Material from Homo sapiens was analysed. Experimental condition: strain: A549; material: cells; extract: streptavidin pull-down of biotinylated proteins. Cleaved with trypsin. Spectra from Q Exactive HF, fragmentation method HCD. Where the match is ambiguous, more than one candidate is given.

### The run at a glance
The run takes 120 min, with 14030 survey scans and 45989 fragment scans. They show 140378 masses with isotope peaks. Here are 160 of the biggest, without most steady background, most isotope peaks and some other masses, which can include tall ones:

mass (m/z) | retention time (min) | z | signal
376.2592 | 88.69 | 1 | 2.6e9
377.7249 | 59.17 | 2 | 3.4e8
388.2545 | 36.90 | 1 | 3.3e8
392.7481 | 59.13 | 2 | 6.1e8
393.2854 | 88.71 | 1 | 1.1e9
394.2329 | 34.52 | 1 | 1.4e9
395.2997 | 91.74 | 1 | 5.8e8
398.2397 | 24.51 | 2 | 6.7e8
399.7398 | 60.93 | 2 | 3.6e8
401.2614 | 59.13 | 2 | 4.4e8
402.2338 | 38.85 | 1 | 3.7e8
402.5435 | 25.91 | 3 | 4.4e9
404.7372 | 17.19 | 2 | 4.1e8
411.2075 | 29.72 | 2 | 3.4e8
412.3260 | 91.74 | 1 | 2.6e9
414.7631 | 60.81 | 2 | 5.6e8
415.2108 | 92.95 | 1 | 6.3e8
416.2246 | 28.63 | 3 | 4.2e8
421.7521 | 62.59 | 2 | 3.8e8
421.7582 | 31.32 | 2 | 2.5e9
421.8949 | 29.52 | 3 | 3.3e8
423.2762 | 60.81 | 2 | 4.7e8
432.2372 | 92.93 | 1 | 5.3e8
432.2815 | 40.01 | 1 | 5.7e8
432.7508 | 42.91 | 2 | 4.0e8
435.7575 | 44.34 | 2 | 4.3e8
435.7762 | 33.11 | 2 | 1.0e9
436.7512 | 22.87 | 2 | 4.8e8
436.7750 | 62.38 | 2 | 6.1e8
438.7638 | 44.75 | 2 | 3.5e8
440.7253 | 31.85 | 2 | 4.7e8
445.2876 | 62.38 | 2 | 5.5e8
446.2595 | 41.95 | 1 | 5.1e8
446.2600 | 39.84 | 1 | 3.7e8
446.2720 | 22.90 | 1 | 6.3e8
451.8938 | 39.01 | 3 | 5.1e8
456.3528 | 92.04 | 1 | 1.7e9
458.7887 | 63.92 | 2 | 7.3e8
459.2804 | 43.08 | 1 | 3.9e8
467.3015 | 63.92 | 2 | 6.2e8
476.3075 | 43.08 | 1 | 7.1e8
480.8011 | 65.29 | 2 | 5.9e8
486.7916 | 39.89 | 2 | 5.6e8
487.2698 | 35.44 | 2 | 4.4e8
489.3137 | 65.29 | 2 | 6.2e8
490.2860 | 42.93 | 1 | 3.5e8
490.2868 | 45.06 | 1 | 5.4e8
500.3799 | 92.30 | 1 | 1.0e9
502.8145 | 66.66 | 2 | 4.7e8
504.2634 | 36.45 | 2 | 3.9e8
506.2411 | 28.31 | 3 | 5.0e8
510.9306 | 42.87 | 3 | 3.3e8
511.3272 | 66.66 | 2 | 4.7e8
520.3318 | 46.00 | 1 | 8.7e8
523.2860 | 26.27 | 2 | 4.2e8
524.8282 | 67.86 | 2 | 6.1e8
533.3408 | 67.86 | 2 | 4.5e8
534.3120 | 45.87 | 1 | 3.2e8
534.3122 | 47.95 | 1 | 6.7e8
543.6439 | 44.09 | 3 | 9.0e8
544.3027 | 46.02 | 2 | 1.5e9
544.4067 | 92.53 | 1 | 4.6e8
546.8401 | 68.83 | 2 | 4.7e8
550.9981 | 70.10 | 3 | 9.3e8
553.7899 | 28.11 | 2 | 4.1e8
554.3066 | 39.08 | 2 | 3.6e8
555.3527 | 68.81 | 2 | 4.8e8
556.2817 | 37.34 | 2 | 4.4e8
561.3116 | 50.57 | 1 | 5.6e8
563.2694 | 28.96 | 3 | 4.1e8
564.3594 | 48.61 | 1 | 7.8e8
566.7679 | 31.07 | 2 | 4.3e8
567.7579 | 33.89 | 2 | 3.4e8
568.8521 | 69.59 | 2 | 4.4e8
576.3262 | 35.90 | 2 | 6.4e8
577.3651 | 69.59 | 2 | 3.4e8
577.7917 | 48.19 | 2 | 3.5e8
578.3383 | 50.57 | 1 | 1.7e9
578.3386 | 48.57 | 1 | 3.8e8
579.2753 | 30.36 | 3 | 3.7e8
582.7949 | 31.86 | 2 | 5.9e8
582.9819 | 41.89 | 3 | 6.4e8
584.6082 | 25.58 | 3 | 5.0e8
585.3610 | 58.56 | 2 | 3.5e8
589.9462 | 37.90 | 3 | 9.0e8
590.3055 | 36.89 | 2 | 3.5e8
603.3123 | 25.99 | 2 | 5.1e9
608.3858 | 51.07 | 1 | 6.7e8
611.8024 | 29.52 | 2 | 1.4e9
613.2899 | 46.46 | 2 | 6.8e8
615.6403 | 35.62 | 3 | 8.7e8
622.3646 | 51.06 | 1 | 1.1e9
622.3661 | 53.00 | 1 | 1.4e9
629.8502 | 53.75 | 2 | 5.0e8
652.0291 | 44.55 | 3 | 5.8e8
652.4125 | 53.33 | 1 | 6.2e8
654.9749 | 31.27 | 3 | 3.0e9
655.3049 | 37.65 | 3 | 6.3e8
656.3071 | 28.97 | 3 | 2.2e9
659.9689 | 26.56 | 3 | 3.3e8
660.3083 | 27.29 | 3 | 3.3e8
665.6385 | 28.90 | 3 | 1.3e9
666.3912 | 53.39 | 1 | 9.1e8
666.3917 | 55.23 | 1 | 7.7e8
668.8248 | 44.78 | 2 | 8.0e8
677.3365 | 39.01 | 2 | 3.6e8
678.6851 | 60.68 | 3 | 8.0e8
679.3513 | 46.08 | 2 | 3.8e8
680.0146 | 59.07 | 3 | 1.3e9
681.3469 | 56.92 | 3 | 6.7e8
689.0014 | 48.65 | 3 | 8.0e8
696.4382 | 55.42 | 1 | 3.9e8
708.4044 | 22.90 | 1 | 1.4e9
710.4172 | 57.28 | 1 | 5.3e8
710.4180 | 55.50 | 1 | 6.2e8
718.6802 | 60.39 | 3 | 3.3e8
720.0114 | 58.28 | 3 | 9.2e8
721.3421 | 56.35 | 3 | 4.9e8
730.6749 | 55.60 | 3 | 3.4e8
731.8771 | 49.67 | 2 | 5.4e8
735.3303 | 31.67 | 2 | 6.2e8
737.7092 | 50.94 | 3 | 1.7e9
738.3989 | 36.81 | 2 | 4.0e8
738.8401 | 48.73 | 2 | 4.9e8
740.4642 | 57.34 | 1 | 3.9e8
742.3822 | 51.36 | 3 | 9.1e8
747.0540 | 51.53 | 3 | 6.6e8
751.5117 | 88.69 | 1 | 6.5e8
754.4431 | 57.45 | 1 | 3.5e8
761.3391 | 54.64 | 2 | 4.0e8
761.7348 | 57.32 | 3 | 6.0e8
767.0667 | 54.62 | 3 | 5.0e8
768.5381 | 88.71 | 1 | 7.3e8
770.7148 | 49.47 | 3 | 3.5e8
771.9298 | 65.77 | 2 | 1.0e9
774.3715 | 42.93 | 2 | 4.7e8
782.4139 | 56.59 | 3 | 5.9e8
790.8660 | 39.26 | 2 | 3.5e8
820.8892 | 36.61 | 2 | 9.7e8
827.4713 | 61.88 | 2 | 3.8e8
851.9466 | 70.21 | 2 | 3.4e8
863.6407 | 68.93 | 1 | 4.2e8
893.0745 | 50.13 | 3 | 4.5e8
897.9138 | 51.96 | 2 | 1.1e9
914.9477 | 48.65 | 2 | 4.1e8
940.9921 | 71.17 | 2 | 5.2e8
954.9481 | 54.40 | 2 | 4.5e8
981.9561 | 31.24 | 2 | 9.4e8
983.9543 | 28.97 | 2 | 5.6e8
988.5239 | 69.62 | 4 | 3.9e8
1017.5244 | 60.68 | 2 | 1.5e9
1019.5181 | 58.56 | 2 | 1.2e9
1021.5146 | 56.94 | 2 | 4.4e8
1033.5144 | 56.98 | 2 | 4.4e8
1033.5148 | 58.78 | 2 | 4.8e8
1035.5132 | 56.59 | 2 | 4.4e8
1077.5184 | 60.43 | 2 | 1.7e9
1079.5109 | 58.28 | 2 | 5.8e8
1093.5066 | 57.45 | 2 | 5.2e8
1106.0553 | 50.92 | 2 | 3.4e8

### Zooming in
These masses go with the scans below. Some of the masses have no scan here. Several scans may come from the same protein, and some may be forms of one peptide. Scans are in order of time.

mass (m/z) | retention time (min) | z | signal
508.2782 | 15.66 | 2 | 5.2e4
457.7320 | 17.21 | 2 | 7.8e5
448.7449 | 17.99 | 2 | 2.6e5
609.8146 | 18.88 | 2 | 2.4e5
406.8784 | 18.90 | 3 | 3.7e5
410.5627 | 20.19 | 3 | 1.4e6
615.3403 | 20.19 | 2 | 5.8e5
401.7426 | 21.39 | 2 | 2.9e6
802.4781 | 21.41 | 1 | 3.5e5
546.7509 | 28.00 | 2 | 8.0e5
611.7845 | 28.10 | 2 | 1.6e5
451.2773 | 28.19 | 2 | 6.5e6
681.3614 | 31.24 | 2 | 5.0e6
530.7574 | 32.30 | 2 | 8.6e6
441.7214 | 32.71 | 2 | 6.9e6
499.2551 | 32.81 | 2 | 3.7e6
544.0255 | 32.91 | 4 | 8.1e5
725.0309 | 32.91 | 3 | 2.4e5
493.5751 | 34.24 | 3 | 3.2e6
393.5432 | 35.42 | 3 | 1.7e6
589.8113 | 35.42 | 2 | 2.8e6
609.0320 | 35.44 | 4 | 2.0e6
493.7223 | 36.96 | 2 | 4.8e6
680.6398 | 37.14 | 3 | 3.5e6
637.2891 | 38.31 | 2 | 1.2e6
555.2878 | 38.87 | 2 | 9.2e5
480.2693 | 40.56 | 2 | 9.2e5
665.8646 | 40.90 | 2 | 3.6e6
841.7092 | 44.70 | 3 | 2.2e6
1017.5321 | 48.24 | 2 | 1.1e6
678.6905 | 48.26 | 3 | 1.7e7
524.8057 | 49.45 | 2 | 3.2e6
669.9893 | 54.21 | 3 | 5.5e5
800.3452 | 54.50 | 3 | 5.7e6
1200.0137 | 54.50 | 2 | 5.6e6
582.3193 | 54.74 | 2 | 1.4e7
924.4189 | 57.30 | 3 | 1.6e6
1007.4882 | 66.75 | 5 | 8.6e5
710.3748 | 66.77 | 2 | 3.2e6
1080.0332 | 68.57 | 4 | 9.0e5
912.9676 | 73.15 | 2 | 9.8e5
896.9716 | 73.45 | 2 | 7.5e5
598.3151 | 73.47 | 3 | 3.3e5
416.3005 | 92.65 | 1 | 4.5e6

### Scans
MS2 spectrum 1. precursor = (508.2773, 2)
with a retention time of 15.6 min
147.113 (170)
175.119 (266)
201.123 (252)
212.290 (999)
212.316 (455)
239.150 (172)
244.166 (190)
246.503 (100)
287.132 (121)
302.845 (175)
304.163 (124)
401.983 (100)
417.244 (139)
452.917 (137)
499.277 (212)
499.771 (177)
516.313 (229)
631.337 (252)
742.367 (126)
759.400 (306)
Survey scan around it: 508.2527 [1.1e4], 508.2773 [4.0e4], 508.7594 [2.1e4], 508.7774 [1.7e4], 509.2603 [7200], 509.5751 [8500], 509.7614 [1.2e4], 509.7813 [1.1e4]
Proposed peptide: QKQDVIER
Reliability: highly likely, 90%
Fragment matches: 175.119 y1 | 304.163 y2 | 417.244 y3 | 516.313 y4 | 631.337 y5 | 759.400 y6 | 287.132 y2-17 | 742.367 y6-17 | 239.150 b2-18 | 499.277 precursor-18^2+ | 499.771 precursor-17^2+

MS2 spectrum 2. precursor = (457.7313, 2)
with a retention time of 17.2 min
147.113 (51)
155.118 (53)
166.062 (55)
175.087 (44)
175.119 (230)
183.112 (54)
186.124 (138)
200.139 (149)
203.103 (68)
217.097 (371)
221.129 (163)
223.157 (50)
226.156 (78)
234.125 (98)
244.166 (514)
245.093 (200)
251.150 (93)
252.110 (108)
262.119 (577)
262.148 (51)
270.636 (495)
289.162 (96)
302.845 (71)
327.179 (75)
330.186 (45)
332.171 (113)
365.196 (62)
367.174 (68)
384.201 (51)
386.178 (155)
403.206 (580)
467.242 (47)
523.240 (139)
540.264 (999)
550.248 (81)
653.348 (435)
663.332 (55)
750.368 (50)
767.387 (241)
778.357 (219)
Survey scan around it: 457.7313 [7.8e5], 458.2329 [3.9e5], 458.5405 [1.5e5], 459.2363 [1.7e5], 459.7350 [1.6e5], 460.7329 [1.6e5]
Proposed peptide: FNIHNNR
Reliability: almost certain, 99%
Fragment matches: 175.119 y1 | 289.162 y2 | 403.206 y3 | 540.264 y4 | 270.636 y4^2+ | 653.348 y5 | 327.179 y5^2+ | 767.387 y6 | 384.201 y6^2+ | 262.119 b2 | 386.178 y3-17 | 523.240 y4-17 | 750.368 y6-17 | 245.093 b2-17 | 234.125 a2 | 223.157 int IH-28 | 251.150 int IH | 252.110 int HN | 365.196 int NIH

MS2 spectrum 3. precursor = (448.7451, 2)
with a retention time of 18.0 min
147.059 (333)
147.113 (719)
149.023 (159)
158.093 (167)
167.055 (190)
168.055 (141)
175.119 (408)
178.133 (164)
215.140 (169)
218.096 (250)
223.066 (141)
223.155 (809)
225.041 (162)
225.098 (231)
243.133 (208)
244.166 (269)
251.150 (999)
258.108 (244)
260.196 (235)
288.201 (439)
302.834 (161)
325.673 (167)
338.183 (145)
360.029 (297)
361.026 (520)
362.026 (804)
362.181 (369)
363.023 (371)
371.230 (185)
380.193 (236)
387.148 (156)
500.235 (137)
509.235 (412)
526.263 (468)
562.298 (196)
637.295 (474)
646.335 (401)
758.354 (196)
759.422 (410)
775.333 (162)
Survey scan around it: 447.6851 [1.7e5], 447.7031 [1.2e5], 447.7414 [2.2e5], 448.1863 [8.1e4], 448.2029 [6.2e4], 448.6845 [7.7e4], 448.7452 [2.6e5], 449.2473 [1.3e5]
Proposed peptide: HLEEQLK
Reliability: almost certain, 99%
Fragment matches: 147.113 y1 | 260.196 y2 | 646.335 y5 | 759.422 y6 | 251.150 b2 | 380.193 b3 | 509.235 b4 | 637.295 b5 | 371.230 y3-17 | 362.181 b3-18 | 223.155 a2 | 215.140 int LE-28 | 243.133 int LE | 258.108 int EQ | 387.148 int EEQ | 500.235 int LEEQ

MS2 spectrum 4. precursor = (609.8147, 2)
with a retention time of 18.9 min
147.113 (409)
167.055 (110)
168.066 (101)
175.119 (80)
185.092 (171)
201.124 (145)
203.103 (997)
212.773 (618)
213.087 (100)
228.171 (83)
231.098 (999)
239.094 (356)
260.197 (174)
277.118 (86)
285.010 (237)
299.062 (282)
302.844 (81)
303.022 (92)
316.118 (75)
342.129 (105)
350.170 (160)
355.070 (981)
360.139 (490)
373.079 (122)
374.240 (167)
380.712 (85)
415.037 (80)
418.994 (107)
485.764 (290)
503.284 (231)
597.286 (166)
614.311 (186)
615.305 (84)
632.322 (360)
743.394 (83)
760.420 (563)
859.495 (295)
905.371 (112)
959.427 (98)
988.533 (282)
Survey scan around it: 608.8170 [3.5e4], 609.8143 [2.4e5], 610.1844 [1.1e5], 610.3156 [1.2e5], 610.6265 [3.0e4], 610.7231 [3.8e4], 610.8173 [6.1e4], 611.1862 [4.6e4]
Proposed peptide: TEEVKEENLK
Reliability: almost certain, 99%
Fragment matches: 147.113 y1 | 260.197 y2 | 374.240 y3 | 503.284 y4 | 632.322 y5 | 760.420 y6 | 380.712 y6^2+ | 859.495 y7 | 988.533 y8 | 231.098 b2 | 360.139 b3 | 959.427 b8 | 614.311 y5-18 | 615.305 y5-17 | 743.394 y6-17 | 485.764 y8-18^2+ | 213.087 b2-18 | 342.129 b3-18 | 203.103 a2 | 228.171 int VK

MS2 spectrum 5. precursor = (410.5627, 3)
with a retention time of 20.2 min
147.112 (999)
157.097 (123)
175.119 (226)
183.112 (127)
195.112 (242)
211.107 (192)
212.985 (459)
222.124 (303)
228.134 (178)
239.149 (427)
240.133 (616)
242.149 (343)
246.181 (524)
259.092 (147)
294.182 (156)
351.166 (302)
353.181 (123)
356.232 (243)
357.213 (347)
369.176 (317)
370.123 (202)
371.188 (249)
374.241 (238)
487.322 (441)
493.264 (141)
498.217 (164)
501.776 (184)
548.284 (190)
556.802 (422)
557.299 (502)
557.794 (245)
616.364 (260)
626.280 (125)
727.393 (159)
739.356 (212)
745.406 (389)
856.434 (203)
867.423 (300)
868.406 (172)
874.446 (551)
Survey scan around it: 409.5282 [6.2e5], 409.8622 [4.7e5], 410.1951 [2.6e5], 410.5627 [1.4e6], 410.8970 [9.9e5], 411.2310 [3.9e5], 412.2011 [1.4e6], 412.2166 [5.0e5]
Proposed peptide: VQKEEELQVK
Reliability: almost certain, 99%
Fragment matches: 147.112 y1 | 246.181 y2 | 374.241 y3 | 487.322 y4 | 616.364 y5 | 745.406 y6 | 874.446 y7 | 501.776 y8^2+ | 228.134 b2 | 356.232 b3 | 856.434 b7 | 357.213 y3-17 | 727.393 y6-18 | 493.264 y8-17^2+ | 556.802 y9-18^2+ | 211.107 b2-17 | 242.149 int LQ | 259.092 int EE | 557.299 y9-18^2+ M+1

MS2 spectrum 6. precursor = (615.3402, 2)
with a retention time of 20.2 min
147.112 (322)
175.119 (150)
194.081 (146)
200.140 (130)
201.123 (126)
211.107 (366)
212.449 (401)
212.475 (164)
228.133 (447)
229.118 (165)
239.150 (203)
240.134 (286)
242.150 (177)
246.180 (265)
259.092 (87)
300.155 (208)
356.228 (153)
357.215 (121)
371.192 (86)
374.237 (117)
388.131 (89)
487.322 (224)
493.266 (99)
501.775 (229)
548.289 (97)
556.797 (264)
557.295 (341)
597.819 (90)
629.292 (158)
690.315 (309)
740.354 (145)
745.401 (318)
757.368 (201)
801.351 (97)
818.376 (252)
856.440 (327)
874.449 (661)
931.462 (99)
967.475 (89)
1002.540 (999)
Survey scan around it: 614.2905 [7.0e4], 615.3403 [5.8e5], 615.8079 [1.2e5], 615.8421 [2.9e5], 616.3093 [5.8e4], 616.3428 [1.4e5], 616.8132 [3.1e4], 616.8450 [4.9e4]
The same neutral mass as scan 5, in a different charge state and at about the same time. Shared peaks include that scan's b7, y1, y2, y3, y4, y6, y7 and y8^2+.
Proposed peptide: VQKEEELQVK
Reliability: almost certain, 99%
Fragment matches: 147.112 y1 | 246.180 y2 | 374.237 y3 | 487.322 y4 | 745.401 y6 | 874.449 y7 | 1002.540 y8 | 501.775 y8^2+ | 228.133 b2 | 356.228 b3 | 856.440 b7 | 357.215 y3-17 | 493.266 y8-17^2+ | 556.797 y9-18^2+ | 557.295 y9-17^2+ | 211.107 b2-17 | 967.475 b8-17 | 200.140 a2 | 242.150 int LQ | 259.092 int EE | 371.192 int ELQ | 388.131 int EEE
Probably mixed in: VEALQSGGGQER (2+), giving 175.119 y1 | 229.118 b2 | 300.155 b3 | 690.315 y7 | 818.376 y8 | 931.462 y9

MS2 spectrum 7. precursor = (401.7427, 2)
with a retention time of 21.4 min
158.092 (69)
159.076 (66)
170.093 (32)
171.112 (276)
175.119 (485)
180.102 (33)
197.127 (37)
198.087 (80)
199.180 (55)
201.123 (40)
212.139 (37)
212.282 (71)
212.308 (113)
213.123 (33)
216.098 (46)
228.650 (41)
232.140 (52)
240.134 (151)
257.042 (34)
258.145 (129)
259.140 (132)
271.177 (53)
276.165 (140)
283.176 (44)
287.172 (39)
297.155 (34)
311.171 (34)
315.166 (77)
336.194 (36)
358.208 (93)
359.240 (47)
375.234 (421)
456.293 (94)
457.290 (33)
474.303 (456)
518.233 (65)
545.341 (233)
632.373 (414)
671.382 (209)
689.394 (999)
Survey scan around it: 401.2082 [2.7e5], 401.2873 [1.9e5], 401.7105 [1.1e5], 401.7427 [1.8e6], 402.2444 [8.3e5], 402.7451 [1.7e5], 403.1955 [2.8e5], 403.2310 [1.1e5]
Proposed peptide: LGSAVVTR
Reliability: almost certain, 99%
Fragment matches: 175.119 y1 | 276.165 y2 | 375.234 y3 | 474.303 y4 | 545.341 y5 | 632.373 y6 | 689.394 y7 | 171.112 b2 | 258.145 b3 | 158.092 y1-17 | 259.140 y2-17 | 358.208 y3-17 | 456.293 y4-18 | 228.650 y4-18^2+ | 671.382 y7-18 | 336.194 y7-18^2+ | 240.134 b3-18 | 311.171 b4-18 | 159.076 int SA | 198.087 int GSA-18 | 201.123 int VT | 216.098 int GSA | 315.166 int GSAV

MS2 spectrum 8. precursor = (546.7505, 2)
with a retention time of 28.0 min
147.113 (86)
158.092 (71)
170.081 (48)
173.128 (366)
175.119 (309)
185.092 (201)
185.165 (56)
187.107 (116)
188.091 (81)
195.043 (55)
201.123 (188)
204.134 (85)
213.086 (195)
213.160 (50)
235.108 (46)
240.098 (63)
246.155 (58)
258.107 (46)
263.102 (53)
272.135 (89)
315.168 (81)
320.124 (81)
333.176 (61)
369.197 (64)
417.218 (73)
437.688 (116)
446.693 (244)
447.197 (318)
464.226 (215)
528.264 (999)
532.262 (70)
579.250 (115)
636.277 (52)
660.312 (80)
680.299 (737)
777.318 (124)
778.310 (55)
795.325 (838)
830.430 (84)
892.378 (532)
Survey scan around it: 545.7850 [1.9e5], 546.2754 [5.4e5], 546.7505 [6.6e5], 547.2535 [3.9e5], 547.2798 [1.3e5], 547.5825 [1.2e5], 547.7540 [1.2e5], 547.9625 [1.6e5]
Proposed peptide: VTPDTDW(+31.99)AR
Reliability: highly likely, 90%
Fragment matches: 175.119 y1 | 246.155 y2 | 464.226 y3 | 579.250 y4 | 680.299 y5 | 795.325 y6 | 892.378 y7 | 446.693 y7^2+ | 201.123 b2 | 158.092 y1-17 | 447.197 y3-17 | 777.318 y6-18 | 437.688 y7-18^2+ | 173.128 a2 | 185.092 int PD-28 | 213.086 int PD

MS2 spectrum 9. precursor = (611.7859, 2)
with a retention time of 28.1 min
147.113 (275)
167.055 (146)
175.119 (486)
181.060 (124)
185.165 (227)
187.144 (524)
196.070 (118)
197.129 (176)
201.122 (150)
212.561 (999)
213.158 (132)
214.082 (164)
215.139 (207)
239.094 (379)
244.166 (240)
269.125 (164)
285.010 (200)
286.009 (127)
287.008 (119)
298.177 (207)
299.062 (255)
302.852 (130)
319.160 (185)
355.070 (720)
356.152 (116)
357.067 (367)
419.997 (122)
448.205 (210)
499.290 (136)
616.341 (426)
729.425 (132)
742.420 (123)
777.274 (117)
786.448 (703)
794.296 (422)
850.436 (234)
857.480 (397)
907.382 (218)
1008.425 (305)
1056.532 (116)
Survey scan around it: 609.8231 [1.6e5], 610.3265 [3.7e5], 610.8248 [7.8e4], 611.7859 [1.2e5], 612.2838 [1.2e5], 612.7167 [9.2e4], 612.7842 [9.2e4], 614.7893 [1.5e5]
Proposed peptide: LTTINCEEGDK
Reliability: almost certain, 99%
Fragment matches: 147.113 y1 | 319.160 y3 | 448.205 y4 | 794.296 y7 | 907.382 y8 | 1008.425 y9 | 215.139 b2 | 777.274 y7-17 | 197.129 b2-18 | 298.177 b3-18 | 187.144 a2

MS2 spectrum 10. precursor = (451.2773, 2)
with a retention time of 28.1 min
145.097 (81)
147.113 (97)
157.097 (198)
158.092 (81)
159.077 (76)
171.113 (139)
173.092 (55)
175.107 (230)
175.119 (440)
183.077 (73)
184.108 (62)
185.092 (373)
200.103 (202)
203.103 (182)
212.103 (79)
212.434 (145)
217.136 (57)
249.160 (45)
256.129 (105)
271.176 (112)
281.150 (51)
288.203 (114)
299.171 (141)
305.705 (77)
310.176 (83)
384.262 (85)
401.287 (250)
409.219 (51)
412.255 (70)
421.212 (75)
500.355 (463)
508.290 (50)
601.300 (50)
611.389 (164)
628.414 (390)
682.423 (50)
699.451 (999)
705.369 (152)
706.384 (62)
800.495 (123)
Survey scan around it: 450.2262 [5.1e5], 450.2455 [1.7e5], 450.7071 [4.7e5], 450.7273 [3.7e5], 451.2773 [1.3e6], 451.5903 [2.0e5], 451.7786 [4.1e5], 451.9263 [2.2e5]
Proposed peptide: TTAQVLIR
Reliability: almost certain, 99%
Fragment matches: 175.119 y1 | 288.203 y2 | 401.287 y3 | 500.355 y4 | 628.414 y5 | 699.451 y6 | 800.495 y7 | 203.103 b2 | 158.092 y1-17 | 271.176 y2-17 | 384.262 y3-17 | 611.389 y5-17 | 682.423 y6-17 | 185.092 b2-18 | 256.129 b3-18 | 175.107 a2 | 145.097 int TA-28 | 173.092 int TA | 200.103 int AQ | 299.171 int AQV | 412.255 int AQVL

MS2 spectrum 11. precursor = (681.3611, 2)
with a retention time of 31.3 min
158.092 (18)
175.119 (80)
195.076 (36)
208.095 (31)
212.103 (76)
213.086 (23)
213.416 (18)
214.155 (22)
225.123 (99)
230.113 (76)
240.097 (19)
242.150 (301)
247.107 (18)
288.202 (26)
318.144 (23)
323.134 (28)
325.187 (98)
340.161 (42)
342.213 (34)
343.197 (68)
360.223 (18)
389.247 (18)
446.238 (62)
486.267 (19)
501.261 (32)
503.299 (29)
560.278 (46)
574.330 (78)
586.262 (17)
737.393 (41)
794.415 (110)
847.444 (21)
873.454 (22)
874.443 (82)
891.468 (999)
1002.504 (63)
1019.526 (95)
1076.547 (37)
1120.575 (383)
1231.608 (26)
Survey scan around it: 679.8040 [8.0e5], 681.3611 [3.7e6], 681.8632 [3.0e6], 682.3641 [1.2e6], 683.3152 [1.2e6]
Proposed peptide: IQTQPGYANTLR
Reliability: almost certain, 99%
Fragment matches: 175.119 y1 | 288.202 y2 | 389.247 y3 | 503.299 y4 | 574.330 y5 | 737.393 y6 | 794.415 y7 | 891.468 y8 | 446.238 y8^2+ | 1019.526 y9 | 1120.575 y10 | 242.150 b2 | 343.197 b3 | 158.092 y1-17 | 486.267 y4-17 | 873.454 y8-18 | 874.443 y8-17 | 1002.504 y9-17 | 501.261 y9-18^2+ | 1231.608 y11-17 | 225.123 b2-17 | 325.187 b3-18 | 214.155 a2 | 212.103 int QT-18 | 230.113 int QT | 318.144 int PGY

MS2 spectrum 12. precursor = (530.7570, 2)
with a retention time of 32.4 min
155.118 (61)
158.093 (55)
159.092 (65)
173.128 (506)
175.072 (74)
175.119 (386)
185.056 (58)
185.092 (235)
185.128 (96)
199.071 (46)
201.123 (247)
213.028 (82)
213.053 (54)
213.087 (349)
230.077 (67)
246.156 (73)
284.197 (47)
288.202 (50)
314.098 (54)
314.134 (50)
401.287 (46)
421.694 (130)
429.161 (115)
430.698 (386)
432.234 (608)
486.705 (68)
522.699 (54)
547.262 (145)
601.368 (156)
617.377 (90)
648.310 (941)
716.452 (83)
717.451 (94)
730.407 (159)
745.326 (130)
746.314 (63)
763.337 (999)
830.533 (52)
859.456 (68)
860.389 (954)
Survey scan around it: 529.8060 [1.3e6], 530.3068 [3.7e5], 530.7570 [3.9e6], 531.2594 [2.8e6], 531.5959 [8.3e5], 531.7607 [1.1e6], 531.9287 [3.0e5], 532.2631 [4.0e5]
Relative to scan 8, this peptide measures about 31.99 Da lighter. Shared peaks include that scan's b2, y1 and y2. Moved by the same mass: scan 8's y3 to 432.234, y4 to 547.262, y5 to 648.310, y6 to 763.337, y7 to 860.389.
Proposed peptide: VTPDTDWAR
Reliability: almost certain, 99%
Fragment matches: 175.119 y1 | 246.156 y2 | 432.234 y3 | 547.262 y4 | 648.310 y5 | 763.337 y6 | 860.389 y7 | 430.698 y7^2+ | 201.123 b2 | 158.093 y1-17 | 745.326 y6-18 | 746.314 y6-17 | 421.694 y7-18^2+ | 173.128 a2 | 185.092 int PD-28 | 213.087 int PD | 314.134 int TPD | 429.161 int PDTD | 159.092 imm W

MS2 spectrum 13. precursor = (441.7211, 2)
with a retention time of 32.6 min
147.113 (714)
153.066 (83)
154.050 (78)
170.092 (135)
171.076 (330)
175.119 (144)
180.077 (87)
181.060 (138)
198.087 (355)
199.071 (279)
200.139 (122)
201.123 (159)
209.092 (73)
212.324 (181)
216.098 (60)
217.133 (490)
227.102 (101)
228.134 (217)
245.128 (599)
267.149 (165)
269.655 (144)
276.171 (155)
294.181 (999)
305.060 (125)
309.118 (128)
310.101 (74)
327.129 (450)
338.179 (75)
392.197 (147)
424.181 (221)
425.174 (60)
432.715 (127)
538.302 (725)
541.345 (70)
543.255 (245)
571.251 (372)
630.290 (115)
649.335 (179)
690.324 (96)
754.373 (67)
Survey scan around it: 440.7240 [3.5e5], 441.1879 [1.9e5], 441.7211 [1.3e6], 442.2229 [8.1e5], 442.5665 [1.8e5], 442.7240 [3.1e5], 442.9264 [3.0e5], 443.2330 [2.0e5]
Proposed peptide: QSEPFFK
Reliability: almost certain, 98%
Fragment matches: 147.113 y1 | 294.181 y2 | 538.302 y4 | 269.655 y4^2+ | 754.373 y6 | 216.098 b2 | 276.171 y2-18 | 649.335 y5-18 | 198.087 b2-18 | 199.071 b2-17 | 327.129 b3-18 | 424.181 b4-18 | 571.251 b5-18 | 432.715 precursor-18^2+ | 209.092 int EP-18 | 217.133 int PF-28 | 227.102 int EP | 245.128 int PF | 392.197 int PFF

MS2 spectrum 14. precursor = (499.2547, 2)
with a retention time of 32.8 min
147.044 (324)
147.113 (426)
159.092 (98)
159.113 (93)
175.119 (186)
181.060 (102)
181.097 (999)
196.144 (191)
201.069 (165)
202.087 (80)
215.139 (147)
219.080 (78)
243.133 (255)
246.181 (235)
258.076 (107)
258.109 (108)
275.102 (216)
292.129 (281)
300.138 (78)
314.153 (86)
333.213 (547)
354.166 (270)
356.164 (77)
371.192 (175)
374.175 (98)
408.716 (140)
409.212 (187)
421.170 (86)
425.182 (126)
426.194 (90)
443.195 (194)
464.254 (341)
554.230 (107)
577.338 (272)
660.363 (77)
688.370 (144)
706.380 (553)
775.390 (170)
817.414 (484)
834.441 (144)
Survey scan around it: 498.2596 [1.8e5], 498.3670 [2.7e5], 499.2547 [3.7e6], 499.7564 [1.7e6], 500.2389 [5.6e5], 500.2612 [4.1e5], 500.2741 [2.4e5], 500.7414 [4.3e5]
Proposed peptide: YQELMSVK
Reliability: almost certain, 99%
Fragment matches: 147.113 y1 | 246.181 y2 | 333.213 y3 | 464.254 y4 | 577.338 y5 | 706.380 y6 | 834.441 y7 | 292.129 b2 | 421.170 b3 | 688.370 y6-18 | 817.414 y7-17 | 408.716 y7-18^2+ | 409.212 y7-17^2+ | 275.102 b2-17 | 201.069 int MS-18 | 215.139 int EL-28 | 219.080 int MS | 243.133 int EL | 258.109 int QE | 356.164 int ELM-18 | 371.192 int QEL | 374.175 int ELM

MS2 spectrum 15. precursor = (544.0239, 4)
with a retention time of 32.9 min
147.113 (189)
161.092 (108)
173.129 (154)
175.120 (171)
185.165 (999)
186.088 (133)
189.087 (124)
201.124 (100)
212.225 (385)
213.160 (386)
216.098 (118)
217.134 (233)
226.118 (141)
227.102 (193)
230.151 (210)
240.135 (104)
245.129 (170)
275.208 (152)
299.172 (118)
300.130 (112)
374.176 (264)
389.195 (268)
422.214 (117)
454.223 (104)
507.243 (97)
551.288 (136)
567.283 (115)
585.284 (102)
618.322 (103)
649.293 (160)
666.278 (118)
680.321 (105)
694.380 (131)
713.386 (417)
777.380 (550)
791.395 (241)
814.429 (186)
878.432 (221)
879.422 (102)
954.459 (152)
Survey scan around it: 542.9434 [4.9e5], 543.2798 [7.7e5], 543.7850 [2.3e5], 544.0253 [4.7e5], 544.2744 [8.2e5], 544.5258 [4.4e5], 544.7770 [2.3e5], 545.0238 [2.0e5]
Proposed peptide: VLSTTKPFEYETPEM(+15.99)EKK
Reliability: highly likely, 90%
Fragment matches: 147.113 y1 | 275.208 y2 | 551.288 y4 | 777.380 y6 | 389.195 y6^2+ | 878.432 y7 | 213.160 b2 | 713.386 y6-64 | 814.429 y7-64 | 185.165 a2 | 666.278 int PFEYE

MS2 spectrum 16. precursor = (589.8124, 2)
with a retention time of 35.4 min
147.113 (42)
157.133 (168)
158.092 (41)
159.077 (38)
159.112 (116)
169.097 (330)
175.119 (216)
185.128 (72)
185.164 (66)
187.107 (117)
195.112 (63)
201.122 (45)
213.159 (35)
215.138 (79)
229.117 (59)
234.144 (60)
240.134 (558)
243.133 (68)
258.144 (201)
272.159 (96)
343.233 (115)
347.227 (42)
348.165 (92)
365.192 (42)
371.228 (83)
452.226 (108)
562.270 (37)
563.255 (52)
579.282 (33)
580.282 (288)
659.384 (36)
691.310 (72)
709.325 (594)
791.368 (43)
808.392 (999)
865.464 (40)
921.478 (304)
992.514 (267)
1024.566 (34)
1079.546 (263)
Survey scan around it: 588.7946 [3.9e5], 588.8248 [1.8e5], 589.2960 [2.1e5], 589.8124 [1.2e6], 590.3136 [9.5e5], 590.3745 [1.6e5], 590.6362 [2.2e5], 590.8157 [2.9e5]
Proposed peptide: VSAIVEQSW(+3.99)R
Reliability: highly likely, 90%
Fragment matches: 175.119 y1 | 365.192 y2 | 452.226 y3 | 580.282 y4 | 709.325 y5 | 808.392 y6 | 921.478 y7 | 992.514 y8 | 1079.546 y9 | 187.107 b2 | 258.144 b3 | 371.228 b4 | 158.092 y1-17 | 348.165 y2-17 | 562.270 y4-18 | 563.255 y4-17 | 691.310 y5-18 | 791.368 y6-17 | 169.097 b2-18 | 240.134 b3-18 | 159.112 a2 | 343.233 a4 | 157.133 int AI-28 | 159.077 int SA | 185.128 int AI | 185.164 int IV-28 | 201.122 int VE-28 | 213.159 int IV | 229.117 int VE | 272.159 int SAI

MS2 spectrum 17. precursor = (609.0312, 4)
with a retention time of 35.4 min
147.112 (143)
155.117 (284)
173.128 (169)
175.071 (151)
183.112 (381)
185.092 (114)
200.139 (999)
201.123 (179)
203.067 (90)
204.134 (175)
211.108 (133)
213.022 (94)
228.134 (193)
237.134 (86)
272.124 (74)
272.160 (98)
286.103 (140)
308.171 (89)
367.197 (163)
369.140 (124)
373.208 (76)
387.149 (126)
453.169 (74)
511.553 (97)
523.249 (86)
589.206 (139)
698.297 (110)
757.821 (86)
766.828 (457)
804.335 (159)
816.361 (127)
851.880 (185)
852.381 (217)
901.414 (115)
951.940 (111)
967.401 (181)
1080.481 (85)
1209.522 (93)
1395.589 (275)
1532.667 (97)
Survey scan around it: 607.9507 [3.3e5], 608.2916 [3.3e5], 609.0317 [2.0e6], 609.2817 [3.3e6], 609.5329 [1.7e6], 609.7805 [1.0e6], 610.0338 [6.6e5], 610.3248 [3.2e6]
Proposed peptide: no confident match

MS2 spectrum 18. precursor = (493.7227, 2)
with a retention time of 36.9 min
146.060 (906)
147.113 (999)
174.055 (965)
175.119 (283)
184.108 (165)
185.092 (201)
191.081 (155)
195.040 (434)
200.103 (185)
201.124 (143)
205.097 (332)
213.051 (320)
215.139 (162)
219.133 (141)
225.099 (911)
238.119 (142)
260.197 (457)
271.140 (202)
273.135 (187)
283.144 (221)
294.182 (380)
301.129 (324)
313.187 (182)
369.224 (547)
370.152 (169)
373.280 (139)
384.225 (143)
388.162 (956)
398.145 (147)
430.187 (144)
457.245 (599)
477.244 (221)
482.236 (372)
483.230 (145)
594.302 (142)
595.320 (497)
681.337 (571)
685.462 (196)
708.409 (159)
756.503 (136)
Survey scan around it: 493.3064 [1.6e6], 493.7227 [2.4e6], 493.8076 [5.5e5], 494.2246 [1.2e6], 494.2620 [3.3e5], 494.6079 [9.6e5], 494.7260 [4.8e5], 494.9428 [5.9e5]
Proposed peptide: DW(+3.99)SHYFK
Reliability: highly likely, 85%
Also possible: another sequence or form (less likely, 15%)
Fragment matches: 147.113 y1 | 294.182 y2 | 457.245 y3 | 594.302 y4 | 681.337 y5

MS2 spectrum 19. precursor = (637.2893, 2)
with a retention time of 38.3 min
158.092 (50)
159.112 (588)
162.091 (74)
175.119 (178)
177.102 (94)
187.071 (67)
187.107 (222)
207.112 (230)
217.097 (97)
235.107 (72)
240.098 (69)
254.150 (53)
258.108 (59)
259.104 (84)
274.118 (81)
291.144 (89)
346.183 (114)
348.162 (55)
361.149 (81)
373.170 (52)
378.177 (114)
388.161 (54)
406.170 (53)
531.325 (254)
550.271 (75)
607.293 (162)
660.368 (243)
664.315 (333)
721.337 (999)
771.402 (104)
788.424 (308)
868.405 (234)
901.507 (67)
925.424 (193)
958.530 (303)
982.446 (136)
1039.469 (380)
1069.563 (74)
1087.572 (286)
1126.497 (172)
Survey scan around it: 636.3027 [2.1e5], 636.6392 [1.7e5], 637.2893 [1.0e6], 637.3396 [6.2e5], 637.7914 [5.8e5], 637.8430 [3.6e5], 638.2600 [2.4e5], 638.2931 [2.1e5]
Proposed peptide: FSGGGFGGGGFGGGR
Reliability: almost certain, 99%
Fragment matches: 175.119 y1 | 346.183 y4 | 550.271 y6 | 607.293 y7 | 664.315 y8 | 721.337 y9 | 868.405 y10 | 925.424 y11 | 982.446 y12 | 1039.469 y13 | 1126.497 y14 | 235.107 b2 | 406.170 b5 | 158.092 y1-17 | 217.097 b2-18 | 274.118 b3-18 | 388.161 b5-18 | 207.112 a2 | 378.177 a5 | 259.104 int SGGG

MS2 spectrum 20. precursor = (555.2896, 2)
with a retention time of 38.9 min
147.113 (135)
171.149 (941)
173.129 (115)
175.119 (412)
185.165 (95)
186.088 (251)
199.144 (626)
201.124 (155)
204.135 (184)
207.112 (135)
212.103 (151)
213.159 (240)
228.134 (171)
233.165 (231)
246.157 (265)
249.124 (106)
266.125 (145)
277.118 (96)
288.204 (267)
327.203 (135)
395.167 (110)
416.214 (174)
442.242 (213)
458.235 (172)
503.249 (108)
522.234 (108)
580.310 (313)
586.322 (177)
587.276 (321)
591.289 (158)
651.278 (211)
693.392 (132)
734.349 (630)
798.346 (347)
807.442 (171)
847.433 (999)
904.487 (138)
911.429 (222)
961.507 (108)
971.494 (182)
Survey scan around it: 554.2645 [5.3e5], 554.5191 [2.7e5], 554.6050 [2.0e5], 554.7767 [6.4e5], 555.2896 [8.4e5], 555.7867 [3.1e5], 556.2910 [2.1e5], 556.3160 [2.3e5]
Proposed peptide: VVLFEM(+15.99)EAR
Reliability: almost certain, 99%
Fragment matches: 175.119 y1 | 246.157 y2 | 522.234 y4 | 651.278 y5 | 798.346 y6 | 911.429 y7 | 199.144 b2 | 458.235 y4-64 | 587.276 y5-64 | 734.349 y6-64 | 847.433 y7-64 | 171.149 a2

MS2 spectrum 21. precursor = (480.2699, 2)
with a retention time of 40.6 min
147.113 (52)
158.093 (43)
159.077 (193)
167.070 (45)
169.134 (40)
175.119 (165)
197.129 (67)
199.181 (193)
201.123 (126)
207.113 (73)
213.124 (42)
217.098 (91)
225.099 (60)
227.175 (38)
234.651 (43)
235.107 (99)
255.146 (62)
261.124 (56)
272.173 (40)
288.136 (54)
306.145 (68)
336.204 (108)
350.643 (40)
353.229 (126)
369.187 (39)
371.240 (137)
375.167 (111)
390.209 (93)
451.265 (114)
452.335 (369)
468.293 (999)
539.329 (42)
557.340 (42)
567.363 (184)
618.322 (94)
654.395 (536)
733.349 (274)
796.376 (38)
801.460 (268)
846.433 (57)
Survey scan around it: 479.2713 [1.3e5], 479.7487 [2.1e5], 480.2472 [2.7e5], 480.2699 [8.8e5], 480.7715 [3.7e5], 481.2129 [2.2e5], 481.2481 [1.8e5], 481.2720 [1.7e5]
Proposed peptide: SAFSVPVRP
Reliability: almost certain, 99%
Fragment matches: 272.173 y2 | 371.240 y3 | 468.293 y4 | 234.651 y4^2+ | 567.363 y5 | 654.395 y6 | 801.460 y7 | 159.077 b2 | 306.145 b3 | 255.146 y2-17 | 353.229 y3-18 | 451.265 y4-17 | 288.136 b3-18 | 375.167 b4-18 | 169.134 int VP-28 | 197.129 int VP | 207.113 int FS-28 | 217.098 int FS-18 | 235.107 int FS

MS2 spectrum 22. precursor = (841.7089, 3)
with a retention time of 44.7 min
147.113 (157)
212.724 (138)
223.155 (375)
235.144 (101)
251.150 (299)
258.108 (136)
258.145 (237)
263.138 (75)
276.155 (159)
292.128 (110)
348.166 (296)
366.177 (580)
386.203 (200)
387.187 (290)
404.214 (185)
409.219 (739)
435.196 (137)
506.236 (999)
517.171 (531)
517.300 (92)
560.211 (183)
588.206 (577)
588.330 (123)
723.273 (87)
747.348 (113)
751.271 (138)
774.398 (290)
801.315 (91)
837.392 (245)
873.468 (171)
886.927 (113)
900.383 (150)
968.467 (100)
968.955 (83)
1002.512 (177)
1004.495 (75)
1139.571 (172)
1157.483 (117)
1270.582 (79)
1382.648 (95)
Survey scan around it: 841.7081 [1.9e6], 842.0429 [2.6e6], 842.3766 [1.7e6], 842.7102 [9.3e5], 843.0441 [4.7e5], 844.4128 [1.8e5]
Proposed peptide: HIDCAYFYENQHEVGEAIQEK
Reliability: highly likely, 90%
Fragment matches: 147.113 y1 | 276.155 y2 | 404.214 y3 | 517.300 y4 | 588.330 y5 | 774.398 y7 | 873.468 y8 | 1002.512 y9 | 1139.571 y10 | 837.392 y14^2+ | 251.150 b2 | 366.177 b3 | 258.145 y2-18 | 386.203 y3-18 | 387.187 y3-17 | 747.348 y13-17^2+ | 348.166 b3-18 | 223.155 a2 | 258.108 int QE

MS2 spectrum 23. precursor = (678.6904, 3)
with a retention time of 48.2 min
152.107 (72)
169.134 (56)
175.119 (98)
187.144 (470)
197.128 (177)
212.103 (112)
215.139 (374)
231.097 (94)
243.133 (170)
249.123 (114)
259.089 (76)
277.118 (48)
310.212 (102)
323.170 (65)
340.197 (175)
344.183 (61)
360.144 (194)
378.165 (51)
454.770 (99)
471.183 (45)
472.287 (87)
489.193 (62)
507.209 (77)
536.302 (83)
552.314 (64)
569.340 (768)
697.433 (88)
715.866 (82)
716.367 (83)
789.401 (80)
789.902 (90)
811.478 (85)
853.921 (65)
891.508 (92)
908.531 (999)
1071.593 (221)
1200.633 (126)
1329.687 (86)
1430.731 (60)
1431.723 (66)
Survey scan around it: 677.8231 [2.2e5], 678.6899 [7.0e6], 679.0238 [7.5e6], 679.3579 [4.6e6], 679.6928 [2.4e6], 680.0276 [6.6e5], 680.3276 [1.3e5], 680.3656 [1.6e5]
Proposed peptide: LTIEFTEEYPNKPPTVR
Reliability: almost certain, 99%
Fragment matches: 175.119 y1 | 472.287 y4 | 569.340 y5 | 697.433 y6 | 811.478 y7 | 908.531 y8 | 454.770 y8^2+ | 1071.593 y9 | 536.302 y9^2+ | 1200.633 y10 | 1329.687 y11 | 1430.731 y12 | 715.866 y12^2+ | 789.401 y13^2+ | 853.921 y14^2+ | 215.139 b2 | 552.314 y5-17 | 891.508 y8-17 | 197.128 b2-18 | 310.212 b3-18 | 187.144 a2 | 212.103 int PN | 231.097 int TE | 243.133 int IE | 249.123 int FT | 277.118 int EF | 340.197 int PNK | 344.183 int TIE | 378.165 int EFT | 507.209 int EFTE | 716.367 y12^2+ M+1 | 789.902 y13^2+ M+1 | 1431.723 y12 M+1

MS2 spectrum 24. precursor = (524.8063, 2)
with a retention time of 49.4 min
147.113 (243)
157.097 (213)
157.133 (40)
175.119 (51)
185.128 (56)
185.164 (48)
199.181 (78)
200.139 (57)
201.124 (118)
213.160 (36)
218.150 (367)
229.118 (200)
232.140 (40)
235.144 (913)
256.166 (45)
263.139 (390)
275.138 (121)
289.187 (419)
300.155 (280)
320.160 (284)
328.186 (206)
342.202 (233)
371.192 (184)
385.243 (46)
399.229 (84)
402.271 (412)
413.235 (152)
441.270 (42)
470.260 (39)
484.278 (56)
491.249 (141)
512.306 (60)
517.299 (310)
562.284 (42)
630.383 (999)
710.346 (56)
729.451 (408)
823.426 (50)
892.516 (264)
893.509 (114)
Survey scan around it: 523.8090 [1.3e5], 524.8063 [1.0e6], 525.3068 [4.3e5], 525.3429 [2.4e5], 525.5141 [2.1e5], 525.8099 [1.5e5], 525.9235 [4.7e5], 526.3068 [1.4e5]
Proposed peptide: GVYVLDLAAK
Reliability: almost certain, 99%
Fragment matches: 147.113 y1 | 218.150 y2 | 289.187 y3 | 402.271 y4 | 517.299 y5 | 630.383 y6 | 729.451 y7 | 892.516 y8 | 157.097 b2 | 320.160 b3 | 200.139 y2-18 | 201.124 y2-17 | 385.243 y4-17 | 157.133 int LA-28 | 185.128 int LA | 185.164 int VL-28 | 213.160 int VL | 229.118 int LD | 235.144 int VY-28 | 256.166 int LAA | 263.139 int VY | 300.155 int DLA | 328.186 int VLD | 342.202 int LDL | 371.192 int DLAA | 441.270 int VLDL | 491.249 int YVLD

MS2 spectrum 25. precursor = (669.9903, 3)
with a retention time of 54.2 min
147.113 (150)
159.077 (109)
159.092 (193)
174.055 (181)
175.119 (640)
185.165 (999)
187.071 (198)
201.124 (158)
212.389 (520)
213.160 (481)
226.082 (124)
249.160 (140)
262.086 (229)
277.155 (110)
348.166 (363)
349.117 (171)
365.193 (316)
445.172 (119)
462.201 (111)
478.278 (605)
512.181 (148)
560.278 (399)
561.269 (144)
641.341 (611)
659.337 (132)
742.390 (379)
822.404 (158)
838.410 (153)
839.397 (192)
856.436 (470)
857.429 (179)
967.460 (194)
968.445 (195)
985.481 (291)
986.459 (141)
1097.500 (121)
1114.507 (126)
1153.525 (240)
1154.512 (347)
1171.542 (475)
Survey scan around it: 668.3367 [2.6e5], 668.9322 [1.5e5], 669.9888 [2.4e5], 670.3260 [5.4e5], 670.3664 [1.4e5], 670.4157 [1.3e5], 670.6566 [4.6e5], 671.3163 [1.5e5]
Proposed peptide: VLYSNM(+15.99)LGEENTYLW(+3.99)R
Reliability: highly likely, 90%
Fragment matches: 175.119 y1 | 365.193 y2 | 478.278 y3 | 641.341 y4 | 742.390 y5 | 856.436 y6 | 985.481 y7 | 1114.507 y8 | 1171.542 y9 | 213.160 b2 | 348.166 y2-17 | 838.410 y6-18 | 839.397 y6-17 | 967.460 y7-18 | 968.445 y7-17 | 1097.500 y8-17 | 1153.525 y9-18 | 1154.512 y9-17 | 560.278 b5-17 | 185.165 a2 | 159.077 int GE-28 | 187.071 int GE | 249.160 int LY-28 | 262.086 int NM(+15.99) | 277.155 int LY | 349.117 int SNM(+15.99) | 462.201 int SNM(+15.99)L | 512.181 int YSNM(+15.99) | 159.092 imm W

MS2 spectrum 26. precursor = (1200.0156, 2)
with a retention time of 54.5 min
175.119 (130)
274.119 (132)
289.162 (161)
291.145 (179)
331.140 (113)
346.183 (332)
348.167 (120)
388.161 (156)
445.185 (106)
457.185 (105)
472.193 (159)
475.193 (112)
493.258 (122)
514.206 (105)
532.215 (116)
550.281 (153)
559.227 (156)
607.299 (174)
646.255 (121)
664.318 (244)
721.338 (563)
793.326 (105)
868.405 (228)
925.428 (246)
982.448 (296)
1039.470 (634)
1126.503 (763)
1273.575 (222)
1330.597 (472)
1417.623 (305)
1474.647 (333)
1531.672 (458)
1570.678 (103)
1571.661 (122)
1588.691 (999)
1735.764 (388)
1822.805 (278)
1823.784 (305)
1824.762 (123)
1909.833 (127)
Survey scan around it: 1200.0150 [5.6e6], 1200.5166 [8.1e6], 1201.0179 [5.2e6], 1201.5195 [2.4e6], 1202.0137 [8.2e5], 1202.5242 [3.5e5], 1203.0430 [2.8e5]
Against scan 19, the neutral mass is about 1125.45 Da heavier. Recurring here: that scan's y7, y8, y9, y10, y11, y12, y13 and y14.
Proposed peptide: GGGFGGGSSFGGGSGFSGGGFGGGGFGGGR
Reliability: almost certain, 99%
Fragment matches: 175.119 y1 | 289.162 y3 | 346.183 y4 | 493.258 y5 | 550.281 y6 | 607.299 y7 | 664.318 y8 | 721.338 y9 | 868.405 y10 | 925.428 y11 | 982.448 y12 | 1039.470 y13 | 1126.503 y14 | 1273.575 y15 | 1330.597 y16 | 1417.623 y17 | 1474.647 y18 | 1531.672 y19 | 1588.691 y20 | 1735.764 y21 | 1822.805 y22 | 1909.833 y23 | 1570.678 y20-18 | 1571.661 y20-17 | 472.193 b7-18 | 559.227 b8-18 | 646.255 b9-18 | 793.326 b10-18

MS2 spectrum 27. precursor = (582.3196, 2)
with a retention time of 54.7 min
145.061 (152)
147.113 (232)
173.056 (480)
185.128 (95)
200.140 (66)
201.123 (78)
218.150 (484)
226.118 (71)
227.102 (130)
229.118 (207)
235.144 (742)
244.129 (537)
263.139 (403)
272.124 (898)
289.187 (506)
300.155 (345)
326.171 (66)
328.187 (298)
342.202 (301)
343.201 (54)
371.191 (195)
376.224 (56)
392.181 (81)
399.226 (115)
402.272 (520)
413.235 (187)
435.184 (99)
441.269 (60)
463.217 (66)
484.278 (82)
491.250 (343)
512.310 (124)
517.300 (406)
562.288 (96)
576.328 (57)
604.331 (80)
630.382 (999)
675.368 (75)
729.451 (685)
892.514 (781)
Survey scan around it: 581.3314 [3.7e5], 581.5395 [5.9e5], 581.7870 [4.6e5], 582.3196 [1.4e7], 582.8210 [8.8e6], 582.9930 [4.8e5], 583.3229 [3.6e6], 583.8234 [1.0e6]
Compared with scan 24, this peptide measures about 115.03 Da heavier. Shared peaks include that scan's y1, y2, y3, y4, y5, y6, y7 and y8. Shifted by that mass: scan 24's b2 to 272.124 (b3 here), b3 to 435.184 (b4 here).
Proposed peptide: DGVYVLDLAAK
Reliability: almost certain, 99%
Fragment matches: 147.113 y1 | 218.150 y2 | 289.187 y3 | 402.272 y4 | 517.300 y5 | 630.382 y6 | 729.451 y7 | 892.514 y8 | 173.056 b2 | 272.124 b3 | 435.184 b4 | 200.140 y2-18 | 201.123 y2-17 | 145.061 a2 | 244.129 a3 | 185.128 int LA | 229.118 int LD | 235.144 int VY-28 | 263.139 int VY | 300.155 int DLA | 328.187 int VLD | 342.202 int LDL | 371.191 int DLAA | 376.224 int YVL | 441.269 int VLDL | 491.250 int YVLD

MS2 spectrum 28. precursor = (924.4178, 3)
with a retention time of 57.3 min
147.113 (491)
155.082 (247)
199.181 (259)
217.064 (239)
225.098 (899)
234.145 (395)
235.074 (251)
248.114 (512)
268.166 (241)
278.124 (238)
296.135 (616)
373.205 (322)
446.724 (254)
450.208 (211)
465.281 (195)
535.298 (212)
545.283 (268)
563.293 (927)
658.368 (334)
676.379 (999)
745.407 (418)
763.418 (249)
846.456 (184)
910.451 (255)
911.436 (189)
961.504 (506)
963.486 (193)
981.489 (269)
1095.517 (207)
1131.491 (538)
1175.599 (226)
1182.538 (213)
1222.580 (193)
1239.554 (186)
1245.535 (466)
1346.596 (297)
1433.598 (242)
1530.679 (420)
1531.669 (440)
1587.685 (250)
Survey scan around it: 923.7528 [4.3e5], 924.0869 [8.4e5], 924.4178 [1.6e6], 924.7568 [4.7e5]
Proposed peptide: HSAPGLLSM(+15.99)ANSGPSTNGCQFFITCSK
Reliability: highly likely, 90%
Fragment matches: 147.113 y1 | 234.145 y2 | 225.098 b2 | 296.135 b3 | 450.208 b5 | 563.293 b6 | 676.379 b7 | 763.418 b8 | 910.451 b9 | 981.489 b10 | 1095.517 b11 | 1182.538 b12 | 1239.554 b13 | 278.124 b3-18 | 545.283 b6-18 | 658.368 b7-18 | 745.407 b8-18 | 373.205 b8-18^2+ | 446.724 b9-18^2+ | 963.486 b10-18 | 535.298 a6 | 155.082 int PG | 217.064 int SM(+15.99)-18 | 235.074 int SM(+15.99) | 268.166 int PGL

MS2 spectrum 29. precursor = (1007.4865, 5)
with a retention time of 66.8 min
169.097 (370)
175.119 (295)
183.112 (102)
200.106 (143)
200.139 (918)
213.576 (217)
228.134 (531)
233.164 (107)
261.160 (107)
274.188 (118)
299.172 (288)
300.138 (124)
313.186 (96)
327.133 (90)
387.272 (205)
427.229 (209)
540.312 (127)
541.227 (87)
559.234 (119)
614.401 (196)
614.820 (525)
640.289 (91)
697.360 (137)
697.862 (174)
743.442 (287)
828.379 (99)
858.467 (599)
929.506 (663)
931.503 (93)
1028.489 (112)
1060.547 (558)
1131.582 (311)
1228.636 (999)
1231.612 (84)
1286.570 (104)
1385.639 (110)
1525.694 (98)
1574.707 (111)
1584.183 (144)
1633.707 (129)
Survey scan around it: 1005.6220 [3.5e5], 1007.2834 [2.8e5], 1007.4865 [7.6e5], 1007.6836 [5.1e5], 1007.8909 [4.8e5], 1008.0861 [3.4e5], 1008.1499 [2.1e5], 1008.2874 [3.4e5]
Proposed peptide: no confident match

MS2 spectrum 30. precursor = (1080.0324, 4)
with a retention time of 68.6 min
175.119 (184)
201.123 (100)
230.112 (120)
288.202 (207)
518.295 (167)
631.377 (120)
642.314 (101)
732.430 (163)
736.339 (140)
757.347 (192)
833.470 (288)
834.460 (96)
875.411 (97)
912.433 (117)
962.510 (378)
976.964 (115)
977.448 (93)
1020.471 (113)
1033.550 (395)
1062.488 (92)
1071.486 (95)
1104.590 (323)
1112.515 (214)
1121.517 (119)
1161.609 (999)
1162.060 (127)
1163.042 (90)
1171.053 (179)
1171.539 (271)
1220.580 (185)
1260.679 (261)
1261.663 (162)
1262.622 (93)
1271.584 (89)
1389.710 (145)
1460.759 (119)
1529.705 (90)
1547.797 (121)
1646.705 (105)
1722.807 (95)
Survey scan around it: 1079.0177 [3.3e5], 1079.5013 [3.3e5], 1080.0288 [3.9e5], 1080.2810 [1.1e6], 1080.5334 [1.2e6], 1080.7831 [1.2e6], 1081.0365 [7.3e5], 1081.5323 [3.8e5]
Proposed peptide: NREELDKYW(+3.99)SQQIEESTTVVTTQSAEVGAAETTLTELR
Reliability: more likely than not, 80%
Also possible: another sequence or form (less likely, 20%)
Fragment matches: 175.119 y1 | 288.202 y2 | 518.295 y4 | 631.377 y5 | 732.430 y6 | 833.470 y7 | 962.510 y8 | 1033.550 y9 | 1104.590 y10 | 1161.609 y11 | 1260.679 y12 | 1389.710 y13 | 1460.759 y14 | 1547.797 y15 | 642.314 b5 | 757.347 b6 | 912.433 b14^2+ | 976.964 b15^2+ | 1020.471 b16^2+ | 1121.517 b18^2+ | 1171.053 b19^2+ | 1220.580 b20^2+ | 1062.488 b17-17^2+ | 1112.515 b18-18^2+ | 1162.060 b19-18^2+ | 201.123 int TV | 230.112 int TQ

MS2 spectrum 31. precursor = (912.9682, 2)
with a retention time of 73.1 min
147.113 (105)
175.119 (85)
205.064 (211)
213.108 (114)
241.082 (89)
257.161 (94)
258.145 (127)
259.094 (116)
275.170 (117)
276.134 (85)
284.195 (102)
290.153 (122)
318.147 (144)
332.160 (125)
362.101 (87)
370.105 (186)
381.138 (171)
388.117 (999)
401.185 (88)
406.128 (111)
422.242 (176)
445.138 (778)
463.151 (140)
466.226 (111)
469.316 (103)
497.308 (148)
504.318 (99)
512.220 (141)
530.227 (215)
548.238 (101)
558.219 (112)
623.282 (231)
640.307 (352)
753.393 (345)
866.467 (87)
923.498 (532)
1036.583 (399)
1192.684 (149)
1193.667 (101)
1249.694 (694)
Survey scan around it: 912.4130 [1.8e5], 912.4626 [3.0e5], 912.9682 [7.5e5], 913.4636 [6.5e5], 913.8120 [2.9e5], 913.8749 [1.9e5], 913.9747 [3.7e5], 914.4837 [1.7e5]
Proposed peptide: EEM(+15.99)GIGGVLGLLW(+31.99)FQK
Reliability: highly likely, 90%
Fragment matches: 147.113 y1 | 275.170 y2 | 422.242 y3 | 640.307 y4 | 753.393 y5 | 866.467 y6 | 923.498 y7 | 1036.583 y8 | 1192.684 y10 | 1249.694 y11 | 259.094 b2 | 406.128 b3 | 463.151 b4 | 257.161 y2-18 | 258.145 y2-17 | 623.282 y4-17 | 241.082 b2-18 | 388.117 b3-18 | 445.138 b4-18 | 558.219 b5-18 | 205.064 int M(+15.99)G | 276.134 int FQ | 284.195 int LGL | 318.147 int M(+15.99)GI | 332.160 int LW(+31.99)

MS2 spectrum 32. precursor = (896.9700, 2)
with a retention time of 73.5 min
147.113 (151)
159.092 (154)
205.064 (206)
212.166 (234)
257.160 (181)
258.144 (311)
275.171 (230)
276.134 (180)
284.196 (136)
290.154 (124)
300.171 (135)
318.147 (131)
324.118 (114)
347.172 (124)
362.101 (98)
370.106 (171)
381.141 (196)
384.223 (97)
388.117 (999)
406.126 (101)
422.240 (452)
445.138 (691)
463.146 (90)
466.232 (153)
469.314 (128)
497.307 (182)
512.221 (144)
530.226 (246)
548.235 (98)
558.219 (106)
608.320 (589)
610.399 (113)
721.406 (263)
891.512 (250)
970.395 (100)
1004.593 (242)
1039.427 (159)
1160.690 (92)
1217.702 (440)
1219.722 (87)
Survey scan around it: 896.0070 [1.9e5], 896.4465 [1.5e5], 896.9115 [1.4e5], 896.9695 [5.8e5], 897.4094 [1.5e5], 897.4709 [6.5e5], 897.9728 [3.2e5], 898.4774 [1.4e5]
Compared with scan 31, this peptide measures about 32.00 Da lighter. Shared peaks include that scan's b3, b4, y1, y2 and y3. Shifted by that mass: that scan's y4 to 608.320, y5 to 721.406, y7 to 891.512, y8 to 1004.593, y10 to 1160.690.
Proposed peptide: EEM(+15.99)GIGGVLGLLWFQK
Reliability: almost certain, 99%
Fragment matches: 147.113 y1 | 275.171 y2 | 422.240 y3 | 608.320 y4 | 721.406 y5 | 891.512 y7 | 1004.593 y8 | 1160.690 y10 | 1217.702 y11 | 406.126 b3 | 463.146 b4 | 257.160 y2-18 | 258.144 y2-17 | 388.117 b3-18 | 445.138 b4-18 | 558.219 b5-18 | 205.064 int M(+15.99)G | 276.134 int FQ | 284.196 int LGL | 300.171 int LW | 318.147 int M(+15.99)GI | 159.092 imm W

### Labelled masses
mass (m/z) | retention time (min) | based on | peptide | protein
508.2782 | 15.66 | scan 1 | QKQDVIER | SMC5
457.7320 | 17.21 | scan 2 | FNIHNNR | ZFR
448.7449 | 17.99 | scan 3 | HLEEQLK | SMC5
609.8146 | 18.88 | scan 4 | TEEVKEENLK | WDHD1
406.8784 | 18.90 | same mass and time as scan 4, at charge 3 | TEEVKEENLK | WDHD1
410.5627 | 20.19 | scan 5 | VQKEEELQVK | BTN2A1
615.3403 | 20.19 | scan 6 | VQKEEELQVK | BTN2A1
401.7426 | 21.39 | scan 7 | LGSAVVTR | ALDH18A1
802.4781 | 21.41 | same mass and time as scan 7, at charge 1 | LGSAVVTR | ALDH18A1
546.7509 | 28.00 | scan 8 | VTPDTDW(+31.99)AR | ACLY
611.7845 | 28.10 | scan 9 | LTTINCEEGDK | IFI16
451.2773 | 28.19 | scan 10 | TTAQVLIR | AKR1B15 (or a close relative)
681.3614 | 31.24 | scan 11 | IQTQPGYANTLR | SLC25A3
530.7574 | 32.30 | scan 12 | VTPDTDWAR | ACLY
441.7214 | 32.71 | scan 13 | QSEPFFK | G6PD
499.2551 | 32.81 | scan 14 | YQELMSVK | KRT7 (or a close relative)
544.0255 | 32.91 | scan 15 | VLSTTKPFEYETPEM(+15.99)EKK | IFI16
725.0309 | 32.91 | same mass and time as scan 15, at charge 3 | VLSTTKPFEYETPEM(+15.99)EKK | IFI16
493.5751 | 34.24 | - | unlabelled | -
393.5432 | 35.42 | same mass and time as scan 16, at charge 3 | VSAIVEQSW(+3.99)R | UBE2A
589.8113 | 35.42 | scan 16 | VSAIVEQSW(+3.99)R | UBE2A
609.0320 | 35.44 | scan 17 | unlabelled | -
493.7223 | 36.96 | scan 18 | DW(+3.99)SHYFK | KRT18 (or a close relative)
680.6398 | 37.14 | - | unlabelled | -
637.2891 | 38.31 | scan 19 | FSGGGFGGGGFGGGR | KRT2 (or a close relative), a contaminant
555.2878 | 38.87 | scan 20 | VVLFEM(+15.99)EAR | CPNE3
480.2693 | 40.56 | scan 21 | SAFSVPVRP | BTN2A1 (or a close relative)
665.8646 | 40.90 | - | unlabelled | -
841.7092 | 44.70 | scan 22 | HIDCAYFYENQHEVGEAIQEK | AKR1B15
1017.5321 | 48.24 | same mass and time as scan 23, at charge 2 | LTIEFTEEYPNKPPTVR | UBE2A
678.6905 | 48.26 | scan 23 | LTIEFTEEYPNKPPTVR | UBE2A
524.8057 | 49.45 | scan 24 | GVYVLDLAAK | ACLY
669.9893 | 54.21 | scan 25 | VLYSNM(+15.99)LGEENTYLW(+3.99)R | SLC25A3
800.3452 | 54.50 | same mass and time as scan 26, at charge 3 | GGGFGGGSSFGGGSGFSGGGFGGGGFGGGR | KRT2 (or a close relative), a contaminant
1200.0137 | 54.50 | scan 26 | GGGFGGGSSFGGGSGFSGGGFGGGGFGGGR | KRT2 (or a close relative), a contaminant
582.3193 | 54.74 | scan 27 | DGVYVLDLAAK | ACLY
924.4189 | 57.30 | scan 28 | HSAPGLLSM(+15.99)ANSGPSTNGCQFFITCSK | PPIH
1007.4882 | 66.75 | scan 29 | unlabelled | -
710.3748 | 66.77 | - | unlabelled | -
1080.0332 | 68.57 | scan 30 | NREELDKYW(+3.99)SQQIEESTTVVTTQSAEVGAAETTLTELR (uncertain) | KRT18 (or a close relative), if the peptide is right
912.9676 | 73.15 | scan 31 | EEM(+15.99)GIGGVLGLLW(+31.99)FQK | ACLY
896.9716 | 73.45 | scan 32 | EEM(+15.99)GIGGVLGLLWFQK | ACLY
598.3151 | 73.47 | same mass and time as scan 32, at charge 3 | EEM(+15.99)GIGGVLGLLWFQK | ACLY
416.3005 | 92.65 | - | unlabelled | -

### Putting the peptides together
- Scans 1 and 3: 2 peptides of Structural maintenance of chromosomes protein 5 (SMC5, Q8IY18). These scans cover residues 340-347 and 654-660 of its 1101 residues.
- Scans 5, 6 and 21: 2 peptides of Butyrophilin subfamily 2 member A1 (BTN2A1, Q7KYR7). These scans cover residues 302-311 and 478-486 of its 527 residues. 1 of the peptides could also come from a close relative.
- Scans 8, 12, 24, 27, 31 and 32: 4 peptides of ATP-citrate synthase (ACLY, P53396). These scans cover residues 34-42, 210-220 and 865-880 of its 1101 residues.
- Scans 9 and 15: 2 peptides of Gamma-interferon-inducible protein 16 (IFI16, Q16666). These scans cover residues 209-226 and 722-732 of its 785 residues.
- Scans 10 and 22: 2 peptides of Aldo-keto reductase family 1 member B15 (AKR1B15, C9JRZ8). These scans cover residues 42-62 and 244-251 of its 316 residues. 1 of the peptides could also come from a close relative.
- Scans 11 and 25: 2 peptides of Solute carrier family 25 member 3 (SLC25A3, Q00325). These scans cover residues 146-161 and 190-201 of its 362 residues.
- Scans 16 and 23: 2 peptides of Ubiquitin-conjugating enzyme E2 A (UBE2A, P49459). These scans cover residues 55-71 and 141-150 of its 152 residues.
- Scans 19 and 26: 2 peptides of Keratin, type II cytoskeletal 2 epidermal (KRT2, P35908), a common contaminant. These scans cover residues 93-122 of its 639 residues.